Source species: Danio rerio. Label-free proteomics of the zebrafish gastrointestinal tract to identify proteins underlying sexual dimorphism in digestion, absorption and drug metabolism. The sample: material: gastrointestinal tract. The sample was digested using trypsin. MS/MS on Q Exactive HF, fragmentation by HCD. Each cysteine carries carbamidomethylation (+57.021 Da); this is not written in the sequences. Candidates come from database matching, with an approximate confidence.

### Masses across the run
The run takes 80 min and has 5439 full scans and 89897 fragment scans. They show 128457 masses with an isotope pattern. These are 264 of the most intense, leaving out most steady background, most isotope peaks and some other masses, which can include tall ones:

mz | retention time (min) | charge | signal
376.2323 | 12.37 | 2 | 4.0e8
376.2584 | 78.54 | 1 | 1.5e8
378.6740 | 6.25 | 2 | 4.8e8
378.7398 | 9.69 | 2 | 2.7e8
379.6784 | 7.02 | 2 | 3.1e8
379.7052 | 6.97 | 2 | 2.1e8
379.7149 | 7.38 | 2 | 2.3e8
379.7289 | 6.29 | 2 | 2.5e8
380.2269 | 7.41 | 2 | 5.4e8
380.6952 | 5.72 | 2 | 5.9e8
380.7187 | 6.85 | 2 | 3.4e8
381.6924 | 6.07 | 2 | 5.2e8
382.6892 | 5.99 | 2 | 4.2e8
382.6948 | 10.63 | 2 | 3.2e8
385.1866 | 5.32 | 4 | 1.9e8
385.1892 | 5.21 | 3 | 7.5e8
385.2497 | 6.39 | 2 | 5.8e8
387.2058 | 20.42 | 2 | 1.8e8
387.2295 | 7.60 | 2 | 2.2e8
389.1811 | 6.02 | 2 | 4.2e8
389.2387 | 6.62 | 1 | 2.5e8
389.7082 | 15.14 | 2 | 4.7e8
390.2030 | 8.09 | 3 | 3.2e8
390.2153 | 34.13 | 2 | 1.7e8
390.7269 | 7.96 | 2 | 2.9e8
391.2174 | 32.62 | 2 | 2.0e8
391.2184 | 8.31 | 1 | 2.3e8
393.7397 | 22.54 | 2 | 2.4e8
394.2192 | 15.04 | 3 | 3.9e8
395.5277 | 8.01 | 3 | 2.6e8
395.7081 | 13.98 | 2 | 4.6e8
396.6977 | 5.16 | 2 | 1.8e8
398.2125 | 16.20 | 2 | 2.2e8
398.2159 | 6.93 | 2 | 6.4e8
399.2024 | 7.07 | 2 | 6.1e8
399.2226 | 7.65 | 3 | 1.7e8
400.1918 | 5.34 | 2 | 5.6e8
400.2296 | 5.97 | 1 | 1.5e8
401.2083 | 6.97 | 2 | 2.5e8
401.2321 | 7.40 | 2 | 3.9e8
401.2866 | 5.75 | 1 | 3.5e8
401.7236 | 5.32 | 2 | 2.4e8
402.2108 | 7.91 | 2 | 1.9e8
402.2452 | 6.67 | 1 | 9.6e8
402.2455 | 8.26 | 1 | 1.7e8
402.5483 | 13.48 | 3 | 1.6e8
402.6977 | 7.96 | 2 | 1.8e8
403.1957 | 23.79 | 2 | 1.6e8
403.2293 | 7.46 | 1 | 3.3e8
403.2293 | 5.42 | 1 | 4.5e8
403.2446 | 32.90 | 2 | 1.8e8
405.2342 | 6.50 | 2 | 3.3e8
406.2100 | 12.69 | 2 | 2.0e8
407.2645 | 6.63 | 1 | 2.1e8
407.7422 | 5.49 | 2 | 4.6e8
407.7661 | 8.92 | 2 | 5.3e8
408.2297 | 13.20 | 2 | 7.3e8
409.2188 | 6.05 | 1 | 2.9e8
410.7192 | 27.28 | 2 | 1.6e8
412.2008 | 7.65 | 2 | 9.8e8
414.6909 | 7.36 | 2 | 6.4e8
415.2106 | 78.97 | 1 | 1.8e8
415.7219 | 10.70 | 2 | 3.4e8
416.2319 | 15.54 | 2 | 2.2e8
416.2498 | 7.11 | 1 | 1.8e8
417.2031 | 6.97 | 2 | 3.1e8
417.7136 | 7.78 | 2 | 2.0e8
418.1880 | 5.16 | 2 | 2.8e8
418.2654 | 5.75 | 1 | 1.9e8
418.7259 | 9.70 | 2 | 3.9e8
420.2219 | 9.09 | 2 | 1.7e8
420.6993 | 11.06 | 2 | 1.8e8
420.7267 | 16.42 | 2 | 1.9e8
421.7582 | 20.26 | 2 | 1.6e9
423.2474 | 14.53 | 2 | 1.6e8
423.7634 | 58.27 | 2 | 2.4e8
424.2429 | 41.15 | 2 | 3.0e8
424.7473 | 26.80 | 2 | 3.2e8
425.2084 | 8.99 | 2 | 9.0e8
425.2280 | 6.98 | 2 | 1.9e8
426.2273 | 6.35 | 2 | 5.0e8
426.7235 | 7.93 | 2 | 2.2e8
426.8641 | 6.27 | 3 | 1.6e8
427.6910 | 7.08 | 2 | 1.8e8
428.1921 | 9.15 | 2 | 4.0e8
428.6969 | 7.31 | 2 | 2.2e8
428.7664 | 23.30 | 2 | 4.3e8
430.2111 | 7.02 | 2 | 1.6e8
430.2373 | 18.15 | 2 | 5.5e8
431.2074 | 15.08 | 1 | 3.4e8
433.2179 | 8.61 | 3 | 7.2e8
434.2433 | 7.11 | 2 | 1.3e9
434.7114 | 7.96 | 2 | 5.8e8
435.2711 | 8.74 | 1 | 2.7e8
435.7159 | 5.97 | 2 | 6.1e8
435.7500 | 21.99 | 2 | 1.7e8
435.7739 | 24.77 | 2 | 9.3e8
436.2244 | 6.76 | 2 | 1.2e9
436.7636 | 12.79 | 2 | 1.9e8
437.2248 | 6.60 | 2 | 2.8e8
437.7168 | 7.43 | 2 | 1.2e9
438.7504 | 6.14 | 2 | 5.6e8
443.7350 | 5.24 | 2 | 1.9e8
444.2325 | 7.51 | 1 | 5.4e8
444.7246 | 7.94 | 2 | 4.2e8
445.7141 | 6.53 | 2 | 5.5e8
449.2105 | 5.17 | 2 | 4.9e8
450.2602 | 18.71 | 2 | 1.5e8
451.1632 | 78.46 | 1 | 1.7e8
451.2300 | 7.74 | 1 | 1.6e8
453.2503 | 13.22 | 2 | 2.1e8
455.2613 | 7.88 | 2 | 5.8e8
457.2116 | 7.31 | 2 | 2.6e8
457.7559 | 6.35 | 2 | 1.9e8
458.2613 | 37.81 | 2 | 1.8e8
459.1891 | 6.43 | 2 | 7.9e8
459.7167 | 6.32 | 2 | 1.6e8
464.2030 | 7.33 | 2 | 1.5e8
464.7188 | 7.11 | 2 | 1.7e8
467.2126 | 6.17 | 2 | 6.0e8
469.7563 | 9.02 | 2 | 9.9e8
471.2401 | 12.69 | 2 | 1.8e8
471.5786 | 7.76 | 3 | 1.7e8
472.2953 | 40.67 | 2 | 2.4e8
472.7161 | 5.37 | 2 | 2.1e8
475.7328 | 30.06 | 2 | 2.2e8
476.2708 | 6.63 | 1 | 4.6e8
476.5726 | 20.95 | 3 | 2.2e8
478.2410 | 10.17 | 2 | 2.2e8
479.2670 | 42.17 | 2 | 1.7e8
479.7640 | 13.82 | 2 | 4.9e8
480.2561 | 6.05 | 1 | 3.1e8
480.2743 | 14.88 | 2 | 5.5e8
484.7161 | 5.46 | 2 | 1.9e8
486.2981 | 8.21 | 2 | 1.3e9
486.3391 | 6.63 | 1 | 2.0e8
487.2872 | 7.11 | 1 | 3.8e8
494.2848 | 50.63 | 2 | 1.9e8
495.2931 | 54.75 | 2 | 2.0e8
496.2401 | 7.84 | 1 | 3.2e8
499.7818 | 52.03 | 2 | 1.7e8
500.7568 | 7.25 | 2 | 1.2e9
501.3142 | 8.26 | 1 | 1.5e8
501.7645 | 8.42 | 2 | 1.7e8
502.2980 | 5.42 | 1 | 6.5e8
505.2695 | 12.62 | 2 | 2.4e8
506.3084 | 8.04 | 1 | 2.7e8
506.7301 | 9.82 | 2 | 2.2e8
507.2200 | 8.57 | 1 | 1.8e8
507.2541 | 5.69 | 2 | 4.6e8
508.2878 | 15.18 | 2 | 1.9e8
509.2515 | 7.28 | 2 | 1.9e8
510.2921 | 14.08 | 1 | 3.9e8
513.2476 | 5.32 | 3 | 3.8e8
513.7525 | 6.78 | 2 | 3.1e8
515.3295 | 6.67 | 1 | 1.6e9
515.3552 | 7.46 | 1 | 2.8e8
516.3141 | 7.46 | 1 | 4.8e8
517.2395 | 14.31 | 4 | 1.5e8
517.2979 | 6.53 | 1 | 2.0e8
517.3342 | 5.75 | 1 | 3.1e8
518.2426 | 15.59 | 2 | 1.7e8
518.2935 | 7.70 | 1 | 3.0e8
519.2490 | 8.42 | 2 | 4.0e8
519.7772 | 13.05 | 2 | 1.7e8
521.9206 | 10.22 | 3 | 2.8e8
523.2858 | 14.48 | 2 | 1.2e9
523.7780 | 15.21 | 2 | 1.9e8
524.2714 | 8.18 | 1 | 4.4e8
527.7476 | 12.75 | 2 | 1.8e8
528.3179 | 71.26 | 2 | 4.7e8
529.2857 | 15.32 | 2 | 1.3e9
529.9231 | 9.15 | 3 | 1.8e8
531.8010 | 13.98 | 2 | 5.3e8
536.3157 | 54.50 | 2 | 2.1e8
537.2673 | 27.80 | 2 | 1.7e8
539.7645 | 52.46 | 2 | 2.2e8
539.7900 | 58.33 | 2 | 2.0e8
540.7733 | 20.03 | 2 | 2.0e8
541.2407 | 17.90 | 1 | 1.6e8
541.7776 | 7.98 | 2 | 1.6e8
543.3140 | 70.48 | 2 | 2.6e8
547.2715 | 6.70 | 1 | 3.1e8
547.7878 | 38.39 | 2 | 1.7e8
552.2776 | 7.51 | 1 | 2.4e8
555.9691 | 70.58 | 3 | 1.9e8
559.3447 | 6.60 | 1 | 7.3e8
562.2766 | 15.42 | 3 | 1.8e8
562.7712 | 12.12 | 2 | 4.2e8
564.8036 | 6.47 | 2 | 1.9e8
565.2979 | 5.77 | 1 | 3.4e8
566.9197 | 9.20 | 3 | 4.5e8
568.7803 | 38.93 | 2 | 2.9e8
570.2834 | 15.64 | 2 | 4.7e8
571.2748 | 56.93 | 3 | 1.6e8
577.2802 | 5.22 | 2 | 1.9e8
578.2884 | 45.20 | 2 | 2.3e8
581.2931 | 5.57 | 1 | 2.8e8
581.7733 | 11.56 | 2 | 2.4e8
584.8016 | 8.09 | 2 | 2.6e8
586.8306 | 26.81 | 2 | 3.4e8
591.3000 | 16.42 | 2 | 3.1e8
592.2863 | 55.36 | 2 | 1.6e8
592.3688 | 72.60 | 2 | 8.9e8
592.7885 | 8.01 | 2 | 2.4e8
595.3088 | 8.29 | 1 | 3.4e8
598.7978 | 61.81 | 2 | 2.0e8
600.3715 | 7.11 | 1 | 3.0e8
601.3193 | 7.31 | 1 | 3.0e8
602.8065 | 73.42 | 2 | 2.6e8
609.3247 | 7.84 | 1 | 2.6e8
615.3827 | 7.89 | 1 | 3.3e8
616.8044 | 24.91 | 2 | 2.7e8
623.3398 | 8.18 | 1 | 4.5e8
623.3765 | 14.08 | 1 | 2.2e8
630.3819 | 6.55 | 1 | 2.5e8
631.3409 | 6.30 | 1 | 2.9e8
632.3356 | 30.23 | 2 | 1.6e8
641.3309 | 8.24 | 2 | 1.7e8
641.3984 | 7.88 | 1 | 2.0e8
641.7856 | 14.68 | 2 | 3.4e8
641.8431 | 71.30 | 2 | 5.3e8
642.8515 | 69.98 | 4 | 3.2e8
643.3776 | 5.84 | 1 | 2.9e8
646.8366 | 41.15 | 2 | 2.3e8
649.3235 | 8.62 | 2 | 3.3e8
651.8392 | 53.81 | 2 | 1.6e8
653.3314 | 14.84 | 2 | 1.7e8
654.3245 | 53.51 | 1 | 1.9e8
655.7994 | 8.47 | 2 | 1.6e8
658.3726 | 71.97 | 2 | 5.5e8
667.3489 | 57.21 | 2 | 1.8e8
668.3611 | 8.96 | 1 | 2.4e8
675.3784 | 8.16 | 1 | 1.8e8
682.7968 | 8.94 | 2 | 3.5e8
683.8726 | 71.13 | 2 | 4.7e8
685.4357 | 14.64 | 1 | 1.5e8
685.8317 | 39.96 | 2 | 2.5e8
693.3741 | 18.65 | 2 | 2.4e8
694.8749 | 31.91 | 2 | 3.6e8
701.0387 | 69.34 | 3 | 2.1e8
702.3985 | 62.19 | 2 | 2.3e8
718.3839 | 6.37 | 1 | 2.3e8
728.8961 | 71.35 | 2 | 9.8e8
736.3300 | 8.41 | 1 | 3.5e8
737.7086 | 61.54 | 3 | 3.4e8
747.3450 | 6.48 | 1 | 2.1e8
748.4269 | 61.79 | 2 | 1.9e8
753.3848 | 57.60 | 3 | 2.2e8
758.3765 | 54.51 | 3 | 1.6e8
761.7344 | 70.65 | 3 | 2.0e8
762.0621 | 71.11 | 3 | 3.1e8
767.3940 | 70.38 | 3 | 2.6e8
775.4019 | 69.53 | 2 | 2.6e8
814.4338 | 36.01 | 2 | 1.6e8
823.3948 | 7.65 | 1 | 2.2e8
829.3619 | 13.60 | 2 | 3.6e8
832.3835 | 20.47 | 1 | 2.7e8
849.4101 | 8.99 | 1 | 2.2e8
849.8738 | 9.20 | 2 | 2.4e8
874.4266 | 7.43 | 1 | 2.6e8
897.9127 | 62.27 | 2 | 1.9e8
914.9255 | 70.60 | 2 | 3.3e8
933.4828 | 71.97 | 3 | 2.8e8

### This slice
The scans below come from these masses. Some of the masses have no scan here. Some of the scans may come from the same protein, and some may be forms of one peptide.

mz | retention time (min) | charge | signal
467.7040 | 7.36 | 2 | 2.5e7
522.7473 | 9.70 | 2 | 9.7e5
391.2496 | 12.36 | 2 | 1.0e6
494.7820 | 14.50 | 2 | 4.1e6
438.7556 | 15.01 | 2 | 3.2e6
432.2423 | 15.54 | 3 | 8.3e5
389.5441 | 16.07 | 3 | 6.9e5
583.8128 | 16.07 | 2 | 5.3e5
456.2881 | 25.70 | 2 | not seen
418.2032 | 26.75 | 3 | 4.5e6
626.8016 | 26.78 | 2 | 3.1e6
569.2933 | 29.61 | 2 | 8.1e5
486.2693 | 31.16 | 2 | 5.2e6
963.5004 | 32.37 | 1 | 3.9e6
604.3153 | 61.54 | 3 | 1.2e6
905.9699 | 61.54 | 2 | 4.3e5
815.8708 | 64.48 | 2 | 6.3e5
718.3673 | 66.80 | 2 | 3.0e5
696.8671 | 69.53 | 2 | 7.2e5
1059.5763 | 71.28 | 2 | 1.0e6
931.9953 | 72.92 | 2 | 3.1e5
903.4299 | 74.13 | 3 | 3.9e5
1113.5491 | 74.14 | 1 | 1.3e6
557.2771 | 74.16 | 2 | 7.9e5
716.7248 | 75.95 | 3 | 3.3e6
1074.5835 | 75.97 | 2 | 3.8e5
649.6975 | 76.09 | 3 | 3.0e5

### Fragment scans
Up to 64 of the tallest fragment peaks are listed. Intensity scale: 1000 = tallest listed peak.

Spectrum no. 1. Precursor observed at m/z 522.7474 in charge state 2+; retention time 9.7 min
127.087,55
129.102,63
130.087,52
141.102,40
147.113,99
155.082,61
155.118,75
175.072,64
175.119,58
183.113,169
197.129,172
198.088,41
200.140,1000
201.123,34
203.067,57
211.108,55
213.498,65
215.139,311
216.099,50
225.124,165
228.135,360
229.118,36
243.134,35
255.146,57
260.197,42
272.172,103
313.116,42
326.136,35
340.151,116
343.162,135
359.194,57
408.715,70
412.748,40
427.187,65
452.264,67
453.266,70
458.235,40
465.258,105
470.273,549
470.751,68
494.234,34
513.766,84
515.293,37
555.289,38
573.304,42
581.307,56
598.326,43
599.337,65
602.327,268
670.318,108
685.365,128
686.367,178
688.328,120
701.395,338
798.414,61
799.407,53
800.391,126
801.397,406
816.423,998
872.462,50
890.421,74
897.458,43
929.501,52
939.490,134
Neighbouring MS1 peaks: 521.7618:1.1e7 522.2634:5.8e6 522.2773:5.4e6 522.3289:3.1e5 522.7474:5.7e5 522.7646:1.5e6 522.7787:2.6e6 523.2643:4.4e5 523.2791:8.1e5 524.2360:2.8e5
Peak annotations:
147.113	y1
890.421	y9
494.234	y10^2
155.082	b2
129.102	y1-H2O
130.087	y1-NH3
127.087	a2
Best candidate: GPGGGGNTNWK
P(correct): 0.35

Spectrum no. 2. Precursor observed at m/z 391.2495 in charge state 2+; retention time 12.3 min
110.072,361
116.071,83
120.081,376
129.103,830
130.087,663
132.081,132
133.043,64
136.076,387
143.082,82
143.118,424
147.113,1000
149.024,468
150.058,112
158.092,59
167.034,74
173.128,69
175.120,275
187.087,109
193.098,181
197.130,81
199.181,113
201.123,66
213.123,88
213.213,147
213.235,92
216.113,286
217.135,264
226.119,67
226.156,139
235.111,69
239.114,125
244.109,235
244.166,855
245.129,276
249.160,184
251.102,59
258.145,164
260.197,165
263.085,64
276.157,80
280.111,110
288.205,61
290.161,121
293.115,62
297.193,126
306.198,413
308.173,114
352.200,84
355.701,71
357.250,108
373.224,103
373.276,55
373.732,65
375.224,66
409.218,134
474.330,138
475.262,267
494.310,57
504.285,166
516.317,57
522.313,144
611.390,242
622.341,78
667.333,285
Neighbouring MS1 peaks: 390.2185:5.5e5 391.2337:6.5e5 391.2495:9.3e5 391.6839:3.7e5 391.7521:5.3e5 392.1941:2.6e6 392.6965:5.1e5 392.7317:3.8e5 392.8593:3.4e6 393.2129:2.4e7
Peak annotations:
147.113	y1
260.197	y2
474.330	y4
611.390	y5
306.198	y5^2
308.173	b3
409.218	b4
129.103	y1-H2O
130.087	y1-NH3
297.193	y5-H2O^2
290.161	b3-H2O
143.118	a2
352.200	internal-IHT
110.072	imm H
Best candidate: GIHTILK
P(correct): 0.95

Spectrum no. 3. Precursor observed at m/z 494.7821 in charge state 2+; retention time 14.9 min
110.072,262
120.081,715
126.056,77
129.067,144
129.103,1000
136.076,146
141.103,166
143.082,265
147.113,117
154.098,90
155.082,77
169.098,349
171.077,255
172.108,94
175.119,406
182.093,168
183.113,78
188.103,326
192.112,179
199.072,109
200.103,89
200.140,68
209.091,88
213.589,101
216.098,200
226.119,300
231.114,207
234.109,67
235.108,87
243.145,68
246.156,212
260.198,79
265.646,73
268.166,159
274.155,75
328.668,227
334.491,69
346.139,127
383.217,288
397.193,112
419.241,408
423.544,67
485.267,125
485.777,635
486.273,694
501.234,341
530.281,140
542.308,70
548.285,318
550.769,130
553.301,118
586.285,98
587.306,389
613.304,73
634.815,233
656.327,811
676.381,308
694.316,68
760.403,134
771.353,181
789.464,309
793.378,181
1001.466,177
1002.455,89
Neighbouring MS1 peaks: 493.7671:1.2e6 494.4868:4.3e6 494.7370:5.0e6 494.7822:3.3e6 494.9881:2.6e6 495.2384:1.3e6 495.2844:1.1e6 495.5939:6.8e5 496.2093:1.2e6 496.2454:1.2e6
Peak annotations:
175.119	y1
419.241	y3
548.285	y4
676.381	y5
789.464	y6
200.103	b2
182.093	b2-H2O
553.301	b5-NH3
172.108	a2
485.777	precursor-H2O^2
486.273	precursor-NH3^2
120.081	imm F
Best candidate: QALKEPFR
P(correct): 0.99

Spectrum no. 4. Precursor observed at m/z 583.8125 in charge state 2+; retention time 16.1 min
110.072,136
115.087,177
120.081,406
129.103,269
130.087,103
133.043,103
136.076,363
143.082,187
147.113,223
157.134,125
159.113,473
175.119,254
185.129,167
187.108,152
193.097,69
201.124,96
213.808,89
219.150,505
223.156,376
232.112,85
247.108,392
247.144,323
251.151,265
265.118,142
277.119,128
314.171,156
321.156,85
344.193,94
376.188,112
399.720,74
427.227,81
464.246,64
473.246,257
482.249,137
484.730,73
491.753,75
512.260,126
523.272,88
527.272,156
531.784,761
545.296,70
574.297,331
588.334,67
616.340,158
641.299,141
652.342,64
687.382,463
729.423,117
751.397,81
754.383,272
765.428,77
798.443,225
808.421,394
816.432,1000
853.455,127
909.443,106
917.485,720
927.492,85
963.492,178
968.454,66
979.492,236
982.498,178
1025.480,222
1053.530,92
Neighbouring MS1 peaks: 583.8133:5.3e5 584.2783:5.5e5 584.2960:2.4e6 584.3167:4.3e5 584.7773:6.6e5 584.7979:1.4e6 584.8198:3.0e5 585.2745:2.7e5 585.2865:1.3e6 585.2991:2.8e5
Peak annotations:
175.119	y1
512.260	y4
641.299	y5
321.156	y5^2
754.383	y6
853.455	y7
427.227	y7^2
982.498	y8
491.753	y8^2
1053.530	y9
527.272	y9^2
185.129	b2
314.171	b3
157.134	a2
110.072	imm H
Best candidate: IAEVLEHAER
P(correct): 0.99
Probable co-eluting peptide: AAGCGYENVVK (2+), giving b2 143.082, y1 147.113, y5 588.334, y6 751.397, y7 808.421, y8 968.454, y9 1025.480

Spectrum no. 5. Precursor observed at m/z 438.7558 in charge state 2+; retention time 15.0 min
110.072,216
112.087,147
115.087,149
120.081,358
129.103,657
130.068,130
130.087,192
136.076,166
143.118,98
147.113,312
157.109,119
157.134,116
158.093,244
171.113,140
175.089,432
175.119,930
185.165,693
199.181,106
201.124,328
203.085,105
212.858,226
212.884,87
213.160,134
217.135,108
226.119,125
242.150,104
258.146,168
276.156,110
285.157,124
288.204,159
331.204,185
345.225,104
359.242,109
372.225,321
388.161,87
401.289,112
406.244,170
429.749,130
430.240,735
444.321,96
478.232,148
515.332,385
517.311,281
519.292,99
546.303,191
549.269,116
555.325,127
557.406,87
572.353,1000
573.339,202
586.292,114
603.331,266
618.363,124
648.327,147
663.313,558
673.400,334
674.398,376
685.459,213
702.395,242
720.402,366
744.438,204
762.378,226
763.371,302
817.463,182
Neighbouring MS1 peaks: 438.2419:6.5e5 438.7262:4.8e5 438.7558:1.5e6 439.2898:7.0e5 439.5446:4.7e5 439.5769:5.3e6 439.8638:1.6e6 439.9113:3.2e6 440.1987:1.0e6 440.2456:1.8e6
Peak annotations:
175.119	y1
331.204	y3
573.339	y5
720.402	y6
546.303	b4
603.331	b5
702.395	b6
157.109	y1-H2O
158.093	y1-NH3
555.325	y5-H2O
586.292	b5-NH3
674.398	a6
429.749	precursor-H2O^2
430.240	precursor-NH3^2
112.087	imm R-NH3
120.081	imm F
Best candidate: RFLEGVR
P(correct): 0.99

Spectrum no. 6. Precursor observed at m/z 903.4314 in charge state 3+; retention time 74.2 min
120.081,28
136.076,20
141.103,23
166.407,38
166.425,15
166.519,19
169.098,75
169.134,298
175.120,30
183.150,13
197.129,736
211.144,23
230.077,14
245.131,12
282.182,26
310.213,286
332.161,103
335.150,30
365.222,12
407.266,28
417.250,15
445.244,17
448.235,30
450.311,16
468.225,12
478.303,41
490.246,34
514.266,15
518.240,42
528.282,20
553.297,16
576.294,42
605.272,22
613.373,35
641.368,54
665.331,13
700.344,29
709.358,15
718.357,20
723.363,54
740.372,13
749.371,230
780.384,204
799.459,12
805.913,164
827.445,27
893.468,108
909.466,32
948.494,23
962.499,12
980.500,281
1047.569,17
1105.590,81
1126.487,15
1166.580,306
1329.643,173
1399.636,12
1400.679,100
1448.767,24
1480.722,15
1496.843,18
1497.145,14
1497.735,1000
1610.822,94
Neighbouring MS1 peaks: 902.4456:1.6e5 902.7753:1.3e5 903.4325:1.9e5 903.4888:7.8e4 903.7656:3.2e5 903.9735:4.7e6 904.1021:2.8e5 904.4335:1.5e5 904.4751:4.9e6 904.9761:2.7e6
Peak annotations:
709.358	y6
909.466	y8
1105.590	y10
553.297	y10^2
1126.487	b9
120.081	imm F
136.076	imm Y
Best candidate: SHYLMTYTEFGCIPVSIADFTQK
P(correct): 0.60

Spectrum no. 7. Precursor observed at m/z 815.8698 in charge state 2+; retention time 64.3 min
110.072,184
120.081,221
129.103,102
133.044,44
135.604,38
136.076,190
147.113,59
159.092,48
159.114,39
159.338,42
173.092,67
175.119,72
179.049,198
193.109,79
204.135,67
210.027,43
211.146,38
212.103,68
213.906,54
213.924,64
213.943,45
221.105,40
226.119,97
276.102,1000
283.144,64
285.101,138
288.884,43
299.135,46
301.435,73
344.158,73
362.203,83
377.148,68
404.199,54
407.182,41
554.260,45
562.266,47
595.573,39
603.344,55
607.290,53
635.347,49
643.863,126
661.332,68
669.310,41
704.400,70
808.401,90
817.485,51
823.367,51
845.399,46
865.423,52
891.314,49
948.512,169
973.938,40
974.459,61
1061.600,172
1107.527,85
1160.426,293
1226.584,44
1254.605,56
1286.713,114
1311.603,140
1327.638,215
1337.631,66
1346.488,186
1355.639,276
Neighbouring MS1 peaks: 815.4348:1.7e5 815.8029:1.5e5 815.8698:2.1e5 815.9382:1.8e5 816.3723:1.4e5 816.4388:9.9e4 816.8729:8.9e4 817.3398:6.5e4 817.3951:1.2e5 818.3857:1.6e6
Peak annotations:
179.049	y1
276.102	y2
377.148	y3
562.266	b4
661.332	b5
808.401	b6
865.423	b7
1107.527	b9
554.260	b9^2
1254.605	b10
1355.639	b11
1337.631	b11-H2O
669.310	b11-H2O^2
1327.638	a11
120.081	imm F
133.044	imm C(cam)
Best candidate: RFEEVFGNQFTPC
P(correct): 0.99

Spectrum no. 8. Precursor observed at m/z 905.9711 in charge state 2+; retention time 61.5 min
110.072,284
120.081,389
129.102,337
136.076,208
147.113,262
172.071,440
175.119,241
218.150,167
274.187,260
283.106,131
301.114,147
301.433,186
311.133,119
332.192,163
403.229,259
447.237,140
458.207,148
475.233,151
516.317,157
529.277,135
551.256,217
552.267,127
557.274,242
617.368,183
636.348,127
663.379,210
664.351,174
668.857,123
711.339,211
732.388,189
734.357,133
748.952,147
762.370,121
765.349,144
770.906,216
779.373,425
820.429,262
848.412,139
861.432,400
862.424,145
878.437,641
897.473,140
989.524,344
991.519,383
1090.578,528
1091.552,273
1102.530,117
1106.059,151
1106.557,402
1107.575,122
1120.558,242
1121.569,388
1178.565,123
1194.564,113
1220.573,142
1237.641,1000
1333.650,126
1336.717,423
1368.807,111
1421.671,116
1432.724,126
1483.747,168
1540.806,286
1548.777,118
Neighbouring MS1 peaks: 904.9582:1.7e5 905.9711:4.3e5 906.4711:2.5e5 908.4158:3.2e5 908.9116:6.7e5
Peak annotations:
175.119	y1
274.187	y2
403.229	y3
617.368	y5
732.388	y6
861.432	y7
989.524	y8
1090.578	y9
1237.641	y10
1336.717	y11
668.857	y11^2
1540.806	y13
770.906	y13^2
820.429	y14^2
172.071	b2
475.233	b5
1194.564	b11
311.133	b4-NH3
458.207	b5-NH3
557.274	b6-NH3
447.237	a5
120.081	imm F
Best candidate: GNVGFVFTKEDLTEVR
P(correct): 0.99

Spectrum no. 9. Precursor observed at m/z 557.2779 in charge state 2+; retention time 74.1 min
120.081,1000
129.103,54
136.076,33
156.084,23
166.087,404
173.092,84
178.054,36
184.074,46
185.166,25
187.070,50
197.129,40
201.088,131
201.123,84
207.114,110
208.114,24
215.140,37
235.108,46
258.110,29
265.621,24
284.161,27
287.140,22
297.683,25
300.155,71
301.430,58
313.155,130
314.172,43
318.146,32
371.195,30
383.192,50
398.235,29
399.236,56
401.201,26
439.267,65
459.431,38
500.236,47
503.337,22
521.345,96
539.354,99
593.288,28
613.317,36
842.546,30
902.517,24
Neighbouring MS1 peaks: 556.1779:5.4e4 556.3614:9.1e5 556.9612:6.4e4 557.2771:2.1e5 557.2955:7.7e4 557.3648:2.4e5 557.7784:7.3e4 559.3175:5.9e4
Peak annotations:
166.087	y1
313.155	y2
201.088	b2
314.172	b3
371.195	b4
500.236	b5
613.317	b6
173.092	a2
187.070	internal-GE
197.129	internal-LT-H2O
207.114	internal-SF-CO
215.140	internal-LT
235.108	internal-SF
300.155	internal-ELG
401.201	internal-GELT
120.081	imm F
Best candidate: AELGELTSFF
P(correct): 0.99

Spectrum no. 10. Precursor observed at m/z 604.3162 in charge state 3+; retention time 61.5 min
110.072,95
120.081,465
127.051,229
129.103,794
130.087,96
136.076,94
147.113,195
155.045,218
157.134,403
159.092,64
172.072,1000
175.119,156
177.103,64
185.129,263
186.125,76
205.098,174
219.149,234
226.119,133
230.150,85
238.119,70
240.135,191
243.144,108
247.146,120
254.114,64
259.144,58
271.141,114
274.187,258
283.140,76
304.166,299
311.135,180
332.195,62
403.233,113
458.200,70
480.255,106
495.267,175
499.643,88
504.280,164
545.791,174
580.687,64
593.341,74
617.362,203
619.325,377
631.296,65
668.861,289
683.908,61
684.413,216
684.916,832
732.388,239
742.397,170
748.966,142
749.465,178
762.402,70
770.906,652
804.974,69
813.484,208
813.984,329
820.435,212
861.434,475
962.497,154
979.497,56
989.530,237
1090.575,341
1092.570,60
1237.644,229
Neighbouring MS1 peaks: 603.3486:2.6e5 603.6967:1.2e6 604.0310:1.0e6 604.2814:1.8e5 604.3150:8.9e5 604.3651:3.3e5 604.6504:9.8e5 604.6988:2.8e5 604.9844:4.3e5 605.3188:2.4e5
Same neutral mass as scan 8, in a different charge state and at about the same time. Shared peaks include that scan's y6, y7, y8, y9, y10, y11^2, y13^2 and y14^2.
Peak annotations:
175.119	y1
274.187	y2
403.233	y3
504.280	y4
617.362	y5
732.388	y6
861.434	y7
989.530	y8
495.267	y8^2
1090.575	y9
545.791	y9^2
1237.644	y10
619.325	y10^2
668.861	y11^2
742.397	y12^2
770.906	y13^2
820.435	y14^2
172.072	b2
271.141	b3
155.045	b2-NH3
254.114	b3-NH3
311.135	b4-NH3
458.200	b5-NH3
243.144	a3
177.103	internal-GF-CO
205.098	internal-GF
219.149	internal-FV-CO
230.150	internal-TK
247.146	internal-FV
304.166	internal-VGF
120.081	imm F
Best candidate: GNVGFVFTKEDLTEVR
P(correct): 0.99

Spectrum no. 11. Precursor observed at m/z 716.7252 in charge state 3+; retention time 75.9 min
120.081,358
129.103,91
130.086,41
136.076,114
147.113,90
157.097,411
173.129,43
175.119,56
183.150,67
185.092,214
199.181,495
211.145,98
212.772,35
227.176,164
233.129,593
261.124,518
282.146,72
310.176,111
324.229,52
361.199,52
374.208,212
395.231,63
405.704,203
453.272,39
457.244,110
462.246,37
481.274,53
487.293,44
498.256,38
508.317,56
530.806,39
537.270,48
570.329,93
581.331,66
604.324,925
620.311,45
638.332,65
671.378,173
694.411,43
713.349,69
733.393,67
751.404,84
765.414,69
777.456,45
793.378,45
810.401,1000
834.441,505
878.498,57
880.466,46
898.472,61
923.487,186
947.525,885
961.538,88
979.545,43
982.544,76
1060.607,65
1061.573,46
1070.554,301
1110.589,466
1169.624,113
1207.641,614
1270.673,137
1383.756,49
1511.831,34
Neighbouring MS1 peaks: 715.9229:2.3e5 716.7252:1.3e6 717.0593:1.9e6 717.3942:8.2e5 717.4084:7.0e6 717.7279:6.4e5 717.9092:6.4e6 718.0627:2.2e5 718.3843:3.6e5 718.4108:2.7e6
Peak annotations:
175.119	y1
361.199	y2
498.256	y3
713.349	y5
810.401	y6
405.704	y6^2
923.487	y7
462.246	y7^2
1070.554	y8
1169.624	y9
1270.673	y10
1383.756	y11
982.544	y17^2
185.092	b2
282.146	b3
395.231	b4
508.317	b5
765.414	b8
878.498	b9
979.545	b10
793.378	y6-NH3
961.538	b10-H2O
1060.607	b11-H2O
157.097	a2
453.272	internal-PLLE
581.331	internal-PLLEGA
120.081	imm F
Best candidate: SPPLLEGALTVFLPSQHWR
P(correct): 0.99
Probable co-eluting peptide: LLPYLYTLFYK (2+), giving y1 147.113, b2 227.176, y2 310.176, b3 324.229, y3 457.244, b4 487.293, y4 570.329, y5 671.378, y6 834.441, y7 947.525, y8 1110.589, y9 1207.641

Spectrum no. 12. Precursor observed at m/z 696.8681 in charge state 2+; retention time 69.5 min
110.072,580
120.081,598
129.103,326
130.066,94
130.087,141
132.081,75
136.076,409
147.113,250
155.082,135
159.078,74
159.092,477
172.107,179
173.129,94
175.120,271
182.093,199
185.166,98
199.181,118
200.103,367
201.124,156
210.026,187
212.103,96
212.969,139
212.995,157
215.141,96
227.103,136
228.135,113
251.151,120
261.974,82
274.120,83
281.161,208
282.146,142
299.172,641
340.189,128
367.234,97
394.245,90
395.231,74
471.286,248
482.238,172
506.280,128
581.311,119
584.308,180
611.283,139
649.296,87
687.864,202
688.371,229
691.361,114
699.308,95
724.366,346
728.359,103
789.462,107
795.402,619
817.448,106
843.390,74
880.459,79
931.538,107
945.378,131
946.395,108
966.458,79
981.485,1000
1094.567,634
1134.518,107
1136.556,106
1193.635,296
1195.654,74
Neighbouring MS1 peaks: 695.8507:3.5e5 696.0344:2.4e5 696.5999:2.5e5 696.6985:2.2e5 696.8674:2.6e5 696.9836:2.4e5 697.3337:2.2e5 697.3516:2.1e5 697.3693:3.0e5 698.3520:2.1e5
Peak annotations:
175.120	y1
482.238	y4
611.283	y5
724.366	y6
795.402	y7
981.485	y8
1094.567	y9
1193.635	y10
200.103	b2
299.172	b3
182.093	b2-H2O
281.161	b3-H2O
282.146	b3-NH3
394.245	b4-H2O
395.231	b4-NH3
581.311	b5-NH3
172.107	a2
687.864	precursor-H2O^2
136.076	imm Y
159.092	imm W
688.371	precursor-H2O^2+i
Best candidate: QAVIWALESGYR
P(correct): 0.99

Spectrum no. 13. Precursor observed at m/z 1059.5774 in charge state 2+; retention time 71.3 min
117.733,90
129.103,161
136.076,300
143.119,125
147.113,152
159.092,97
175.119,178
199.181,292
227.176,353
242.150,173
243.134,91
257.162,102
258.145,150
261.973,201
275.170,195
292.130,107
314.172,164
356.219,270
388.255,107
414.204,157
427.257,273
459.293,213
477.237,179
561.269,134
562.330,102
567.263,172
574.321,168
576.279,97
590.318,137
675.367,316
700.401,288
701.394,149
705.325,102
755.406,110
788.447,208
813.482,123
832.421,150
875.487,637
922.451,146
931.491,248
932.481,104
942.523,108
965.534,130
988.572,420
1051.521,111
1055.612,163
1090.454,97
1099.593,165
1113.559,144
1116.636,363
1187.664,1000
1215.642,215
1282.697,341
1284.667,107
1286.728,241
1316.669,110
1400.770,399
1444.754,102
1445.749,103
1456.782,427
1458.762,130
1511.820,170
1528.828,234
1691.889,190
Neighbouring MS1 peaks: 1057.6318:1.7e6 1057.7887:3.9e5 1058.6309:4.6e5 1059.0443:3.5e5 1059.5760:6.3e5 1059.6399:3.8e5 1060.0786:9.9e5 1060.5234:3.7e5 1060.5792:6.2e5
Peak annotations:
147.113	y1
275.170	y2
388.255	y3
459.293	y4
574.321	y5
675.367	y6
788.447	y7
875.487	y8
988.572	y9
1116.636	y10
1187.664	y11
1286.728	y12
1400.770	y13
1528.828	y14
1691.889	y15
227.176	b2
356.219	b3
427.257	b4
590.318	b5
832.421	b7
931.491	b8
129.103	y1-H2O
257.162	y2-H2O
258.145	y2-NH3
1099.593	y10-NH3
1511.820	y14-NH3
1113.559	b10-NH3
199.181	a2
242.150	internal-QL
243.134	internal-LE
292.130	internal-YQ
314.172	internal-LEA
477.237	internal-LEAY
136.076	imm Y
Best candidate: ILEAYQNVAQLSLTDAIQK
P(correct): 0.99

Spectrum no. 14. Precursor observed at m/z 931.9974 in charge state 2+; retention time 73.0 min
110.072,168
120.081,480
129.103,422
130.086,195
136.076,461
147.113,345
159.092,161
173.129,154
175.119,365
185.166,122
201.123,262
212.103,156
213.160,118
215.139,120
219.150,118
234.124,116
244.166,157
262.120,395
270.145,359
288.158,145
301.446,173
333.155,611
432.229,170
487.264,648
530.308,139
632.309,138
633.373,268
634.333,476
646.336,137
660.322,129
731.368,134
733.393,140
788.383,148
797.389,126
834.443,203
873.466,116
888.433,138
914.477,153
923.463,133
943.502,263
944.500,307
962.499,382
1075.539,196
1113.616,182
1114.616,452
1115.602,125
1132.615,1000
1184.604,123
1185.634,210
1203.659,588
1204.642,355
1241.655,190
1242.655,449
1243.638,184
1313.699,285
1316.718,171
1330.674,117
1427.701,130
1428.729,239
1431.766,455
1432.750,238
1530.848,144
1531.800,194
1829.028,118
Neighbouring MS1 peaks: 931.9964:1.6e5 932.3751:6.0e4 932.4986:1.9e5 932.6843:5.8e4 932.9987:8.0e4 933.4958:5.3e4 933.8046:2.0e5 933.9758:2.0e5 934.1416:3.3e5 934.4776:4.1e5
Peak annotations:
175.119	y1
487.264	y4
634.333	y5
733.393	y6
834.443	y7
962.499	y8
1132.615	y10
1203.659	y11
1316.718	y12
1431.766	y13
1530.848	y14
262.120	b2
333.155	b3
432.229	b4
731.368	b7
788.383	b8
944.500	y8-H2O
1114.616	y10-H2O
1115.602	y10-NH3
1185.634	y11-H2O
234.124	a2
923.463	precursor-NH3^2
173.129	internal-TV-CO
201.123	internal-TV
120.081	imm F
Best candidate: NFAVDLAGLQTVFPSQR
P(correct): 0.90

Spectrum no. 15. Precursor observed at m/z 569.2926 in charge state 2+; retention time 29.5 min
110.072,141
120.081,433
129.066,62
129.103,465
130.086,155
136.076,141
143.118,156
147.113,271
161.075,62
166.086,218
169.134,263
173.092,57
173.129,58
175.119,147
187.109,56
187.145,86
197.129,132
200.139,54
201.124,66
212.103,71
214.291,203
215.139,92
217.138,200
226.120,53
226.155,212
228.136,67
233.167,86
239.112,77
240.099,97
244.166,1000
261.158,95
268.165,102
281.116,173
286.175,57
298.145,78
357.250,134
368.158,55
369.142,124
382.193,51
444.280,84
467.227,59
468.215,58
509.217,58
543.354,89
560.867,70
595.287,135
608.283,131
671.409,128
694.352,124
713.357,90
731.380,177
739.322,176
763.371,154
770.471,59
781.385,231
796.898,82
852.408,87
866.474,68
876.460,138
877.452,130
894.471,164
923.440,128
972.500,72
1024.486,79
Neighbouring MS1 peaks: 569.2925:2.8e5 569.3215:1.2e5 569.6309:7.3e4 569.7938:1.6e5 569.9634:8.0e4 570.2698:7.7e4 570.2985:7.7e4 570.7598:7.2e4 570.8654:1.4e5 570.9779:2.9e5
Peak annotations:
175.119	y1
509.217	y4
608.283	y5
739.322	y6
852.408	y7
923.440	y8
1024.486	y9
215.139	b2
286.175	b3
197.129	b2-H2O
268.165	b3-H2O
187.145	a2
Best candidate: ITALMVSCSR
P(correct): 0.90

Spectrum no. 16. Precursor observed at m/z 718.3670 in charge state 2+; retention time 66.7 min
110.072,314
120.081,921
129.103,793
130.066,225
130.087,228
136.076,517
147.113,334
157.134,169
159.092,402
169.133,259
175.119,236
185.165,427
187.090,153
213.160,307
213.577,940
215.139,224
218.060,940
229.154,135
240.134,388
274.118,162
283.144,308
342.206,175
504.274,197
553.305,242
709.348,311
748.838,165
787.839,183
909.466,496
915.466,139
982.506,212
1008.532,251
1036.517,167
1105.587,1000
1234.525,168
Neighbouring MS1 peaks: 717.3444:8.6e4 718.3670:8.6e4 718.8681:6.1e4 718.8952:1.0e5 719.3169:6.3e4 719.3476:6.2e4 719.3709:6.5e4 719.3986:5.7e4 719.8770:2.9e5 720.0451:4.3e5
Peak annotations:
147.113	y1
709.348	y6
909.466	y8
1008.532	y9
1105.587	y10
553.305	y10^2
218.060	b2
129.103	y1-H2O
130.087	y1-NH3
120.081	imm F
Best candidate: GCIPVSIADFTQK
P(correct): 0.99

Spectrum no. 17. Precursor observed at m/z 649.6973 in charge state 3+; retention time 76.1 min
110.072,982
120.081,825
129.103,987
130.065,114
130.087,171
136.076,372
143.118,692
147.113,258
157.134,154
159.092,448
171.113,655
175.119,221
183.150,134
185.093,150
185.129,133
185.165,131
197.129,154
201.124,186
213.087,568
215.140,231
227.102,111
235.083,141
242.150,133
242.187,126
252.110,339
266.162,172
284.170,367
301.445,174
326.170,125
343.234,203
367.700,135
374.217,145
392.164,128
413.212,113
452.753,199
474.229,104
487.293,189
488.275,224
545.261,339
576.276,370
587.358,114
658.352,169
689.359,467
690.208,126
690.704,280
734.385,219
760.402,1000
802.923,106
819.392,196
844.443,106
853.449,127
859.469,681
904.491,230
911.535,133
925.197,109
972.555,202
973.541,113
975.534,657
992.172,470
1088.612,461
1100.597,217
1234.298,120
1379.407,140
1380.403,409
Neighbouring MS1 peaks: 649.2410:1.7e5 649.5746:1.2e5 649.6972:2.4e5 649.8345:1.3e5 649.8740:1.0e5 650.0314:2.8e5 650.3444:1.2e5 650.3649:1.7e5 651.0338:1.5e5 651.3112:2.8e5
Peak annotations:
147.113	y1
284.170	y2
413.212	y3
576.276	y4
689.359	y5
760.402	y6
859.469	y7
972.555	y8
1100.597	y10
802.923	y14^2
853.449	y15^2
242.187	b2
343.234	b3
587.358	b5
734.385	b6
367.700	b6^2
904.491	b8
452.753	b8^2
975.534	b9
488.275	b9^2
1088.612	b10
129.103	y1-H2O
130.087	y1-NH3
266.162	y2-H2O
844.443	y15-H2O^2
911.535	b9-CH4SO
143.118	internal-LG-CO
157.134	internal-AL-CO
171.113	internal-LG
185.129	internal-AL
197.129	internal-LT-H2O
215.140	internal-LT
242.150	internal-LGA
392.164	internal-PFM[+15.9949]
110.072	imm H
120.081	imm F
136.076	imm Y
Best candidate: KLTPFM[+15.9949]LGALVALYEHK
P(correct): 0.99

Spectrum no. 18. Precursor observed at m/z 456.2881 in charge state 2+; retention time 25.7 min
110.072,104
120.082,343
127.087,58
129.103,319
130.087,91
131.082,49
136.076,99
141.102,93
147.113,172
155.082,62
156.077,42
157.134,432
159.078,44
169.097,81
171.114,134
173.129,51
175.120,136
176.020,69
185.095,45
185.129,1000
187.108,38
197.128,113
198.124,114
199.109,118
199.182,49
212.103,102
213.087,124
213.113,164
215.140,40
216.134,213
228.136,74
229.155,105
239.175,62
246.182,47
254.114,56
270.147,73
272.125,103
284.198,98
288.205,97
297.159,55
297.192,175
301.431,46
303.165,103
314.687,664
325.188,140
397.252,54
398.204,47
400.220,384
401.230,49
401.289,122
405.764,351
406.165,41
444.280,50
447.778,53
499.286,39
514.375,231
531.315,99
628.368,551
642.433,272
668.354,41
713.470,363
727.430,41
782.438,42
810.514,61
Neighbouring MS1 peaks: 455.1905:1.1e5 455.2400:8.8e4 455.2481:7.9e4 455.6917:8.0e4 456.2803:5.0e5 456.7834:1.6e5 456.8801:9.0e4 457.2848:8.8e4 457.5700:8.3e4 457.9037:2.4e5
Peak annotations:
175.120	y1
288.205	y2
401.289	y3
514.375	y4
642.433	y5
713.470	y6
810.514	y7
405.764	y7^2
199.109	b2
270.147	b3
398.204	b4
397.252	y7-NH3^2
171.114	a2
447.778	precursor-NH3^2
297.159	internal-PAQ
Best candidate: TPAQIIIR
P(correct): 0.99

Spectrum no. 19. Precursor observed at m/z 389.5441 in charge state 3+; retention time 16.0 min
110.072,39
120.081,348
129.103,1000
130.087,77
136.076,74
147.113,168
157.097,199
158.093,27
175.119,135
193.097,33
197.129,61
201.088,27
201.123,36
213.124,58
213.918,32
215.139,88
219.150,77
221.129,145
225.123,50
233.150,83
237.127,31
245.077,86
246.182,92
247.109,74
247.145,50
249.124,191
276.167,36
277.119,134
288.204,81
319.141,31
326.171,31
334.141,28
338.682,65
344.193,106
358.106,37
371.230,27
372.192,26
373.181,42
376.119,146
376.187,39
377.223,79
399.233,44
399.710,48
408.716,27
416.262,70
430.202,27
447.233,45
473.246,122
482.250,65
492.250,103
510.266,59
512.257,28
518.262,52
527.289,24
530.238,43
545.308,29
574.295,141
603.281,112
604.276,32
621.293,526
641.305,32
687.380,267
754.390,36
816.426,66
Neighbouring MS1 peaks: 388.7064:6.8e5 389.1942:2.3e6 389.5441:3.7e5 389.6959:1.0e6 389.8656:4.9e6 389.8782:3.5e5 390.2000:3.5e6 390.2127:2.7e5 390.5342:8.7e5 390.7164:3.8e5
Same neutral mass as scan 4, at another charge and at about the same time. The peaks in common include that scan's y1, y4, y5 and y6.
Peak annotations:
175.119	y1
512.257	y4
641.305	y5
754.390	y6
158.093	y1-NH3
518.262	y9-H2O^2
110.072	imm H
Best candidate: IAEVLEHAER
P(correct): 0.90

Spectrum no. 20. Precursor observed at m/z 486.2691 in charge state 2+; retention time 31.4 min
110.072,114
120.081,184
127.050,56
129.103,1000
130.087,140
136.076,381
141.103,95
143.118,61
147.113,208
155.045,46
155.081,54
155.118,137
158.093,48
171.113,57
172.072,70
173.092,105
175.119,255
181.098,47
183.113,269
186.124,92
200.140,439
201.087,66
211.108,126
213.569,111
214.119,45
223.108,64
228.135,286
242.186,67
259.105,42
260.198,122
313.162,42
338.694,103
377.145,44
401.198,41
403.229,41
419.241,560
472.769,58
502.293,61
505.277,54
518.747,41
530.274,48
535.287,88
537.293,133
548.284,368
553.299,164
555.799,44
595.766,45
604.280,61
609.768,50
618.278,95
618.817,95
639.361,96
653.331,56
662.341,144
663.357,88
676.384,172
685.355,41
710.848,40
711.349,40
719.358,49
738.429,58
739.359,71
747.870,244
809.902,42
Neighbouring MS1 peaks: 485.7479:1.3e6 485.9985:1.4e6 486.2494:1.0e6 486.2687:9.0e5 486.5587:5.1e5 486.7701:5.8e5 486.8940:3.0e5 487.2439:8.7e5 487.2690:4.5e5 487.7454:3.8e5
Against scan 3, this peptide measures about 17.03 Da lighter. Recurring here: that scan's y1, y3, y4 and y5.
Peak annotations:
175.119	y1
419.241	y3
548.284	y4
676.384	y5
338.694	y5^2
553.299	b5
158.093	y1-NH3
530.274	y4-H2O
535.287	b5-H2O
155.081	a2
120.081	imm F
Best candidate: [-17.0265]-QALKEPFR
P(correct): 0.95

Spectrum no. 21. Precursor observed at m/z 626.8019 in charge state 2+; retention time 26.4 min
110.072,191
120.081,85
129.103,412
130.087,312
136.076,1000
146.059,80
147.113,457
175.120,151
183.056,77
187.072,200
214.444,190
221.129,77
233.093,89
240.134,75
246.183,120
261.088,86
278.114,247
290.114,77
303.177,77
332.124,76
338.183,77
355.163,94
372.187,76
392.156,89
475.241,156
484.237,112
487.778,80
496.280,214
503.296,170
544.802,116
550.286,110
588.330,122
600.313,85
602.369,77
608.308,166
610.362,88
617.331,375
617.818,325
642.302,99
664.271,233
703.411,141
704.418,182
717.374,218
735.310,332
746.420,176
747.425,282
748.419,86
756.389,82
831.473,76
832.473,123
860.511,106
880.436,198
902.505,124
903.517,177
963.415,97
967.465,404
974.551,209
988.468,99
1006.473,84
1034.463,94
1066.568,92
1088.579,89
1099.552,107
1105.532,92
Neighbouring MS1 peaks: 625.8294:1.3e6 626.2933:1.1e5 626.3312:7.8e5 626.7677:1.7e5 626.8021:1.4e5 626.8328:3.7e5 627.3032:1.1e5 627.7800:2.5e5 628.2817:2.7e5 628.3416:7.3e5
Peak annotations:
175.120	y1
338.183	y2
475.241	y3
588.330	y4
717.374	y5
880.436	y6
967.465	y7
484.237	y7^2
187.072	b2
1105.532	y9-H2O
355.163	b4-H2O
110.072	imm H
136.076	imm Y
Best candidate: EGVSYEIHYR
P(correct): 0.99
Probable co-eluting peptide: YNNLHISYVK (2+), giving y1 147.113, y2 246.183, b2 278.114, b3 392.156, y4 496.280, b5 642.302, y6 746.420

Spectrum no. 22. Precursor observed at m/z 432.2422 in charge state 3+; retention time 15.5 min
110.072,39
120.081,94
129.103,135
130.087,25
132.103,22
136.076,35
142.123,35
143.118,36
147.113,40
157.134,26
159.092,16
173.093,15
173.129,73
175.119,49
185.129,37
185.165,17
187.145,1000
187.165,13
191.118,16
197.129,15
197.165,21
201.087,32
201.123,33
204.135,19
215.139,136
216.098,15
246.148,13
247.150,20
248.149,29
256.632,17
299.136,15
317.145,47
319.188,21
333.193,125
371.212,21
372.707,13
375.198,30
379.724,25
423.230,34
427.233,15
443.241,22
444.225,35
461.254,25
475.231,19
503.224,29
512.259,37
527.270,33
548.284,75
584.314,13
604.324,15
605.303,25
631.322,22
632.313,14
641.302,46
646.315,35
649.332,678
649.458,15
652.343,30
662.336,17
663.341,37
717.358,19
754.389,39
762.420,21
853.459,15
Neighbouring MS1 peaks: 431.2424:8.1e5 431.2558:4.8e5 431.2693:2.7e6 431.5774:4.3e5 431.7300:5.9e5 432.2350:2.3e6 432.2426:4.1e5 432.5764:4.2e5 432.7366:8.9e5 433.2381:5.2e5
Relative to scan 19, the neutral mass is about 128.09 Da heavier. Recurring here: that scan's y1, y4, y5 and y6.
Peak annotations:
175.119	y1
375.198	y3
512.259	y4
256.632	y4^2
641.302	y5
754.389	y6
853.459	y7
427.233	y7^2
527.270	y9^2
110.072	imm H
Best candidate: KIAEVLEHAER
P(correct): 0.90
Probable co-eluting peptide: TITSQWK (2+), giving y1 147.113, b2 215.139, y2 333.193, y3 461.254, y4 548.284, y5 649.332, b6 717.358, y6 762.420

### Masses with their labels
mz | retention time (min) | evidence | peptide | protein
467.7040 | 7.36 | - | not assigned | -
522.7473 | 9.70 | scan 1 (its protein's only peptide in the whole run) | GPGGGGNTNWK (only a guess) | rpa1, if the peptide is right (rests on one peptide)
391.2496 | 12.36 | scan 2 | GIHTILK | hadhab
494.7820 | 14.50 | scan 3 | QALKEPFR | epdl2
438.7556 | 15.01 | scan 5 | RFLEGVR | rplp0
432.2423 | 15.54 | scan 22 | KIAEVLEHAER | snx15
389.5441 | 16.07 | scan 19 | IAEVLEHAER | snx15
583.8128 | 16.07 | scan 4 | IAEVLEHAER | snx15
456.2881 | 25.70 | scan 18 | TPAQIIIR | akr1a1b
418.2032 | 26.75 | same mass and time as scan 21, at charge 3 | EGVSYEIHYR | epdl2
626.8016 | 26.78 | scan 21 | EGVSYEIHYR | epdl2
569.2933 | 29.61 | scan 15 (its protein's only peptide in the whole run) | ITALMVSCSR | spag9b (rests on one peptide)
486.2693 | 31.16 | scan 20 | [-17.0265]-QALKEPFR | epdl2
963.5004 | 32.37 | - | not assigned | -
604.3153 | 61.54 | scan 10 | GNVGFVFTKEDLTEVR | rplp0
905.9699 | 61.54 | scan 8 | GNVGFVFTKEDLTEVR | rplp0
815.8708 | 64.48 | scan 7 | RFEEVFGNQFTPC | hadhab
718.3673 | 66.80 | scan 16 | GCIPVSIADFTQK | epdl2
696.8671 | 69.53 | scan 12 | QAVIWALESGYR | akr1a1b
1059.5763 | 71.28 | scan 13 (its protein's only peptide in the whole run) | ILEAYQNVAQLSLTDAIQK | fermt3a (rests on one peptide)
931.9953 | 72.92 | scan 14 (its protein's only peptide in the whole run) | NFAVDLAGLQTVFPSQR | si:dkeyp-82a1.6 (rests on one peptide)
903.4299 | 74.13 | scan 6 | SHYLMTYTEFGCIPVSIADFTQK (uncertain) | epdl2, if the peptide is right
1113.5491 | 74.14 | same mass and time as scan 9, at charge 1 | AELGELTSFF | epdl2
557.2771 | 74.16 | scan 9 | AELGELTSFF | epdl2
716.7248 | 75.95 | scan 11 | SPPLLEGALTVFLPSQHWR | epdl2
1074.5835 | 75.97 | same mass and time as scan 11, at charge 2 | SPPLLEGALTVFLPSQHWR | epdl2
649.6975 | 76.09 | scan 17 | KLTPFM[+15.9949]LGALVALYEHK | a variant or close relative of gpia

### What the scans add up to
- Scans 2 and 7: 2 peptides of Trifunctional enzyme subunit alpha, mitochondrial (hadhab, A3KMH5). These scans cover residues 384-390 and 735-747 of its 763 residues.
- Scans 3, 9, 11, 16, 20 and 21: 5 peptides of Ependymin (epdl2, F1R8R9). These scans cover residues 25-43, 80-89, 96-103 and 153-175 of its 213 residues. Scan 6 may belong here too.
- Scans 4, 19 and 22: 2 peptides of Sorting nexin-15 (snx15, A9JT54). These scans cover residues 375-385 of its 398 residues.
- Scans 5, 8 and 10: 2 peptides of 60S acidic ribosomal protein P0 (rplp0, Q6P5K3). These scans cover residues 84-99 and 214-220 of its 316 residues.
- Scans 12 and 18: 2 peptides of Aldo-keto reductase family 1 member A1-B (akr1a1b, Q568L5). These scans cover residues 30-41 and 243-250 of its 324 residues.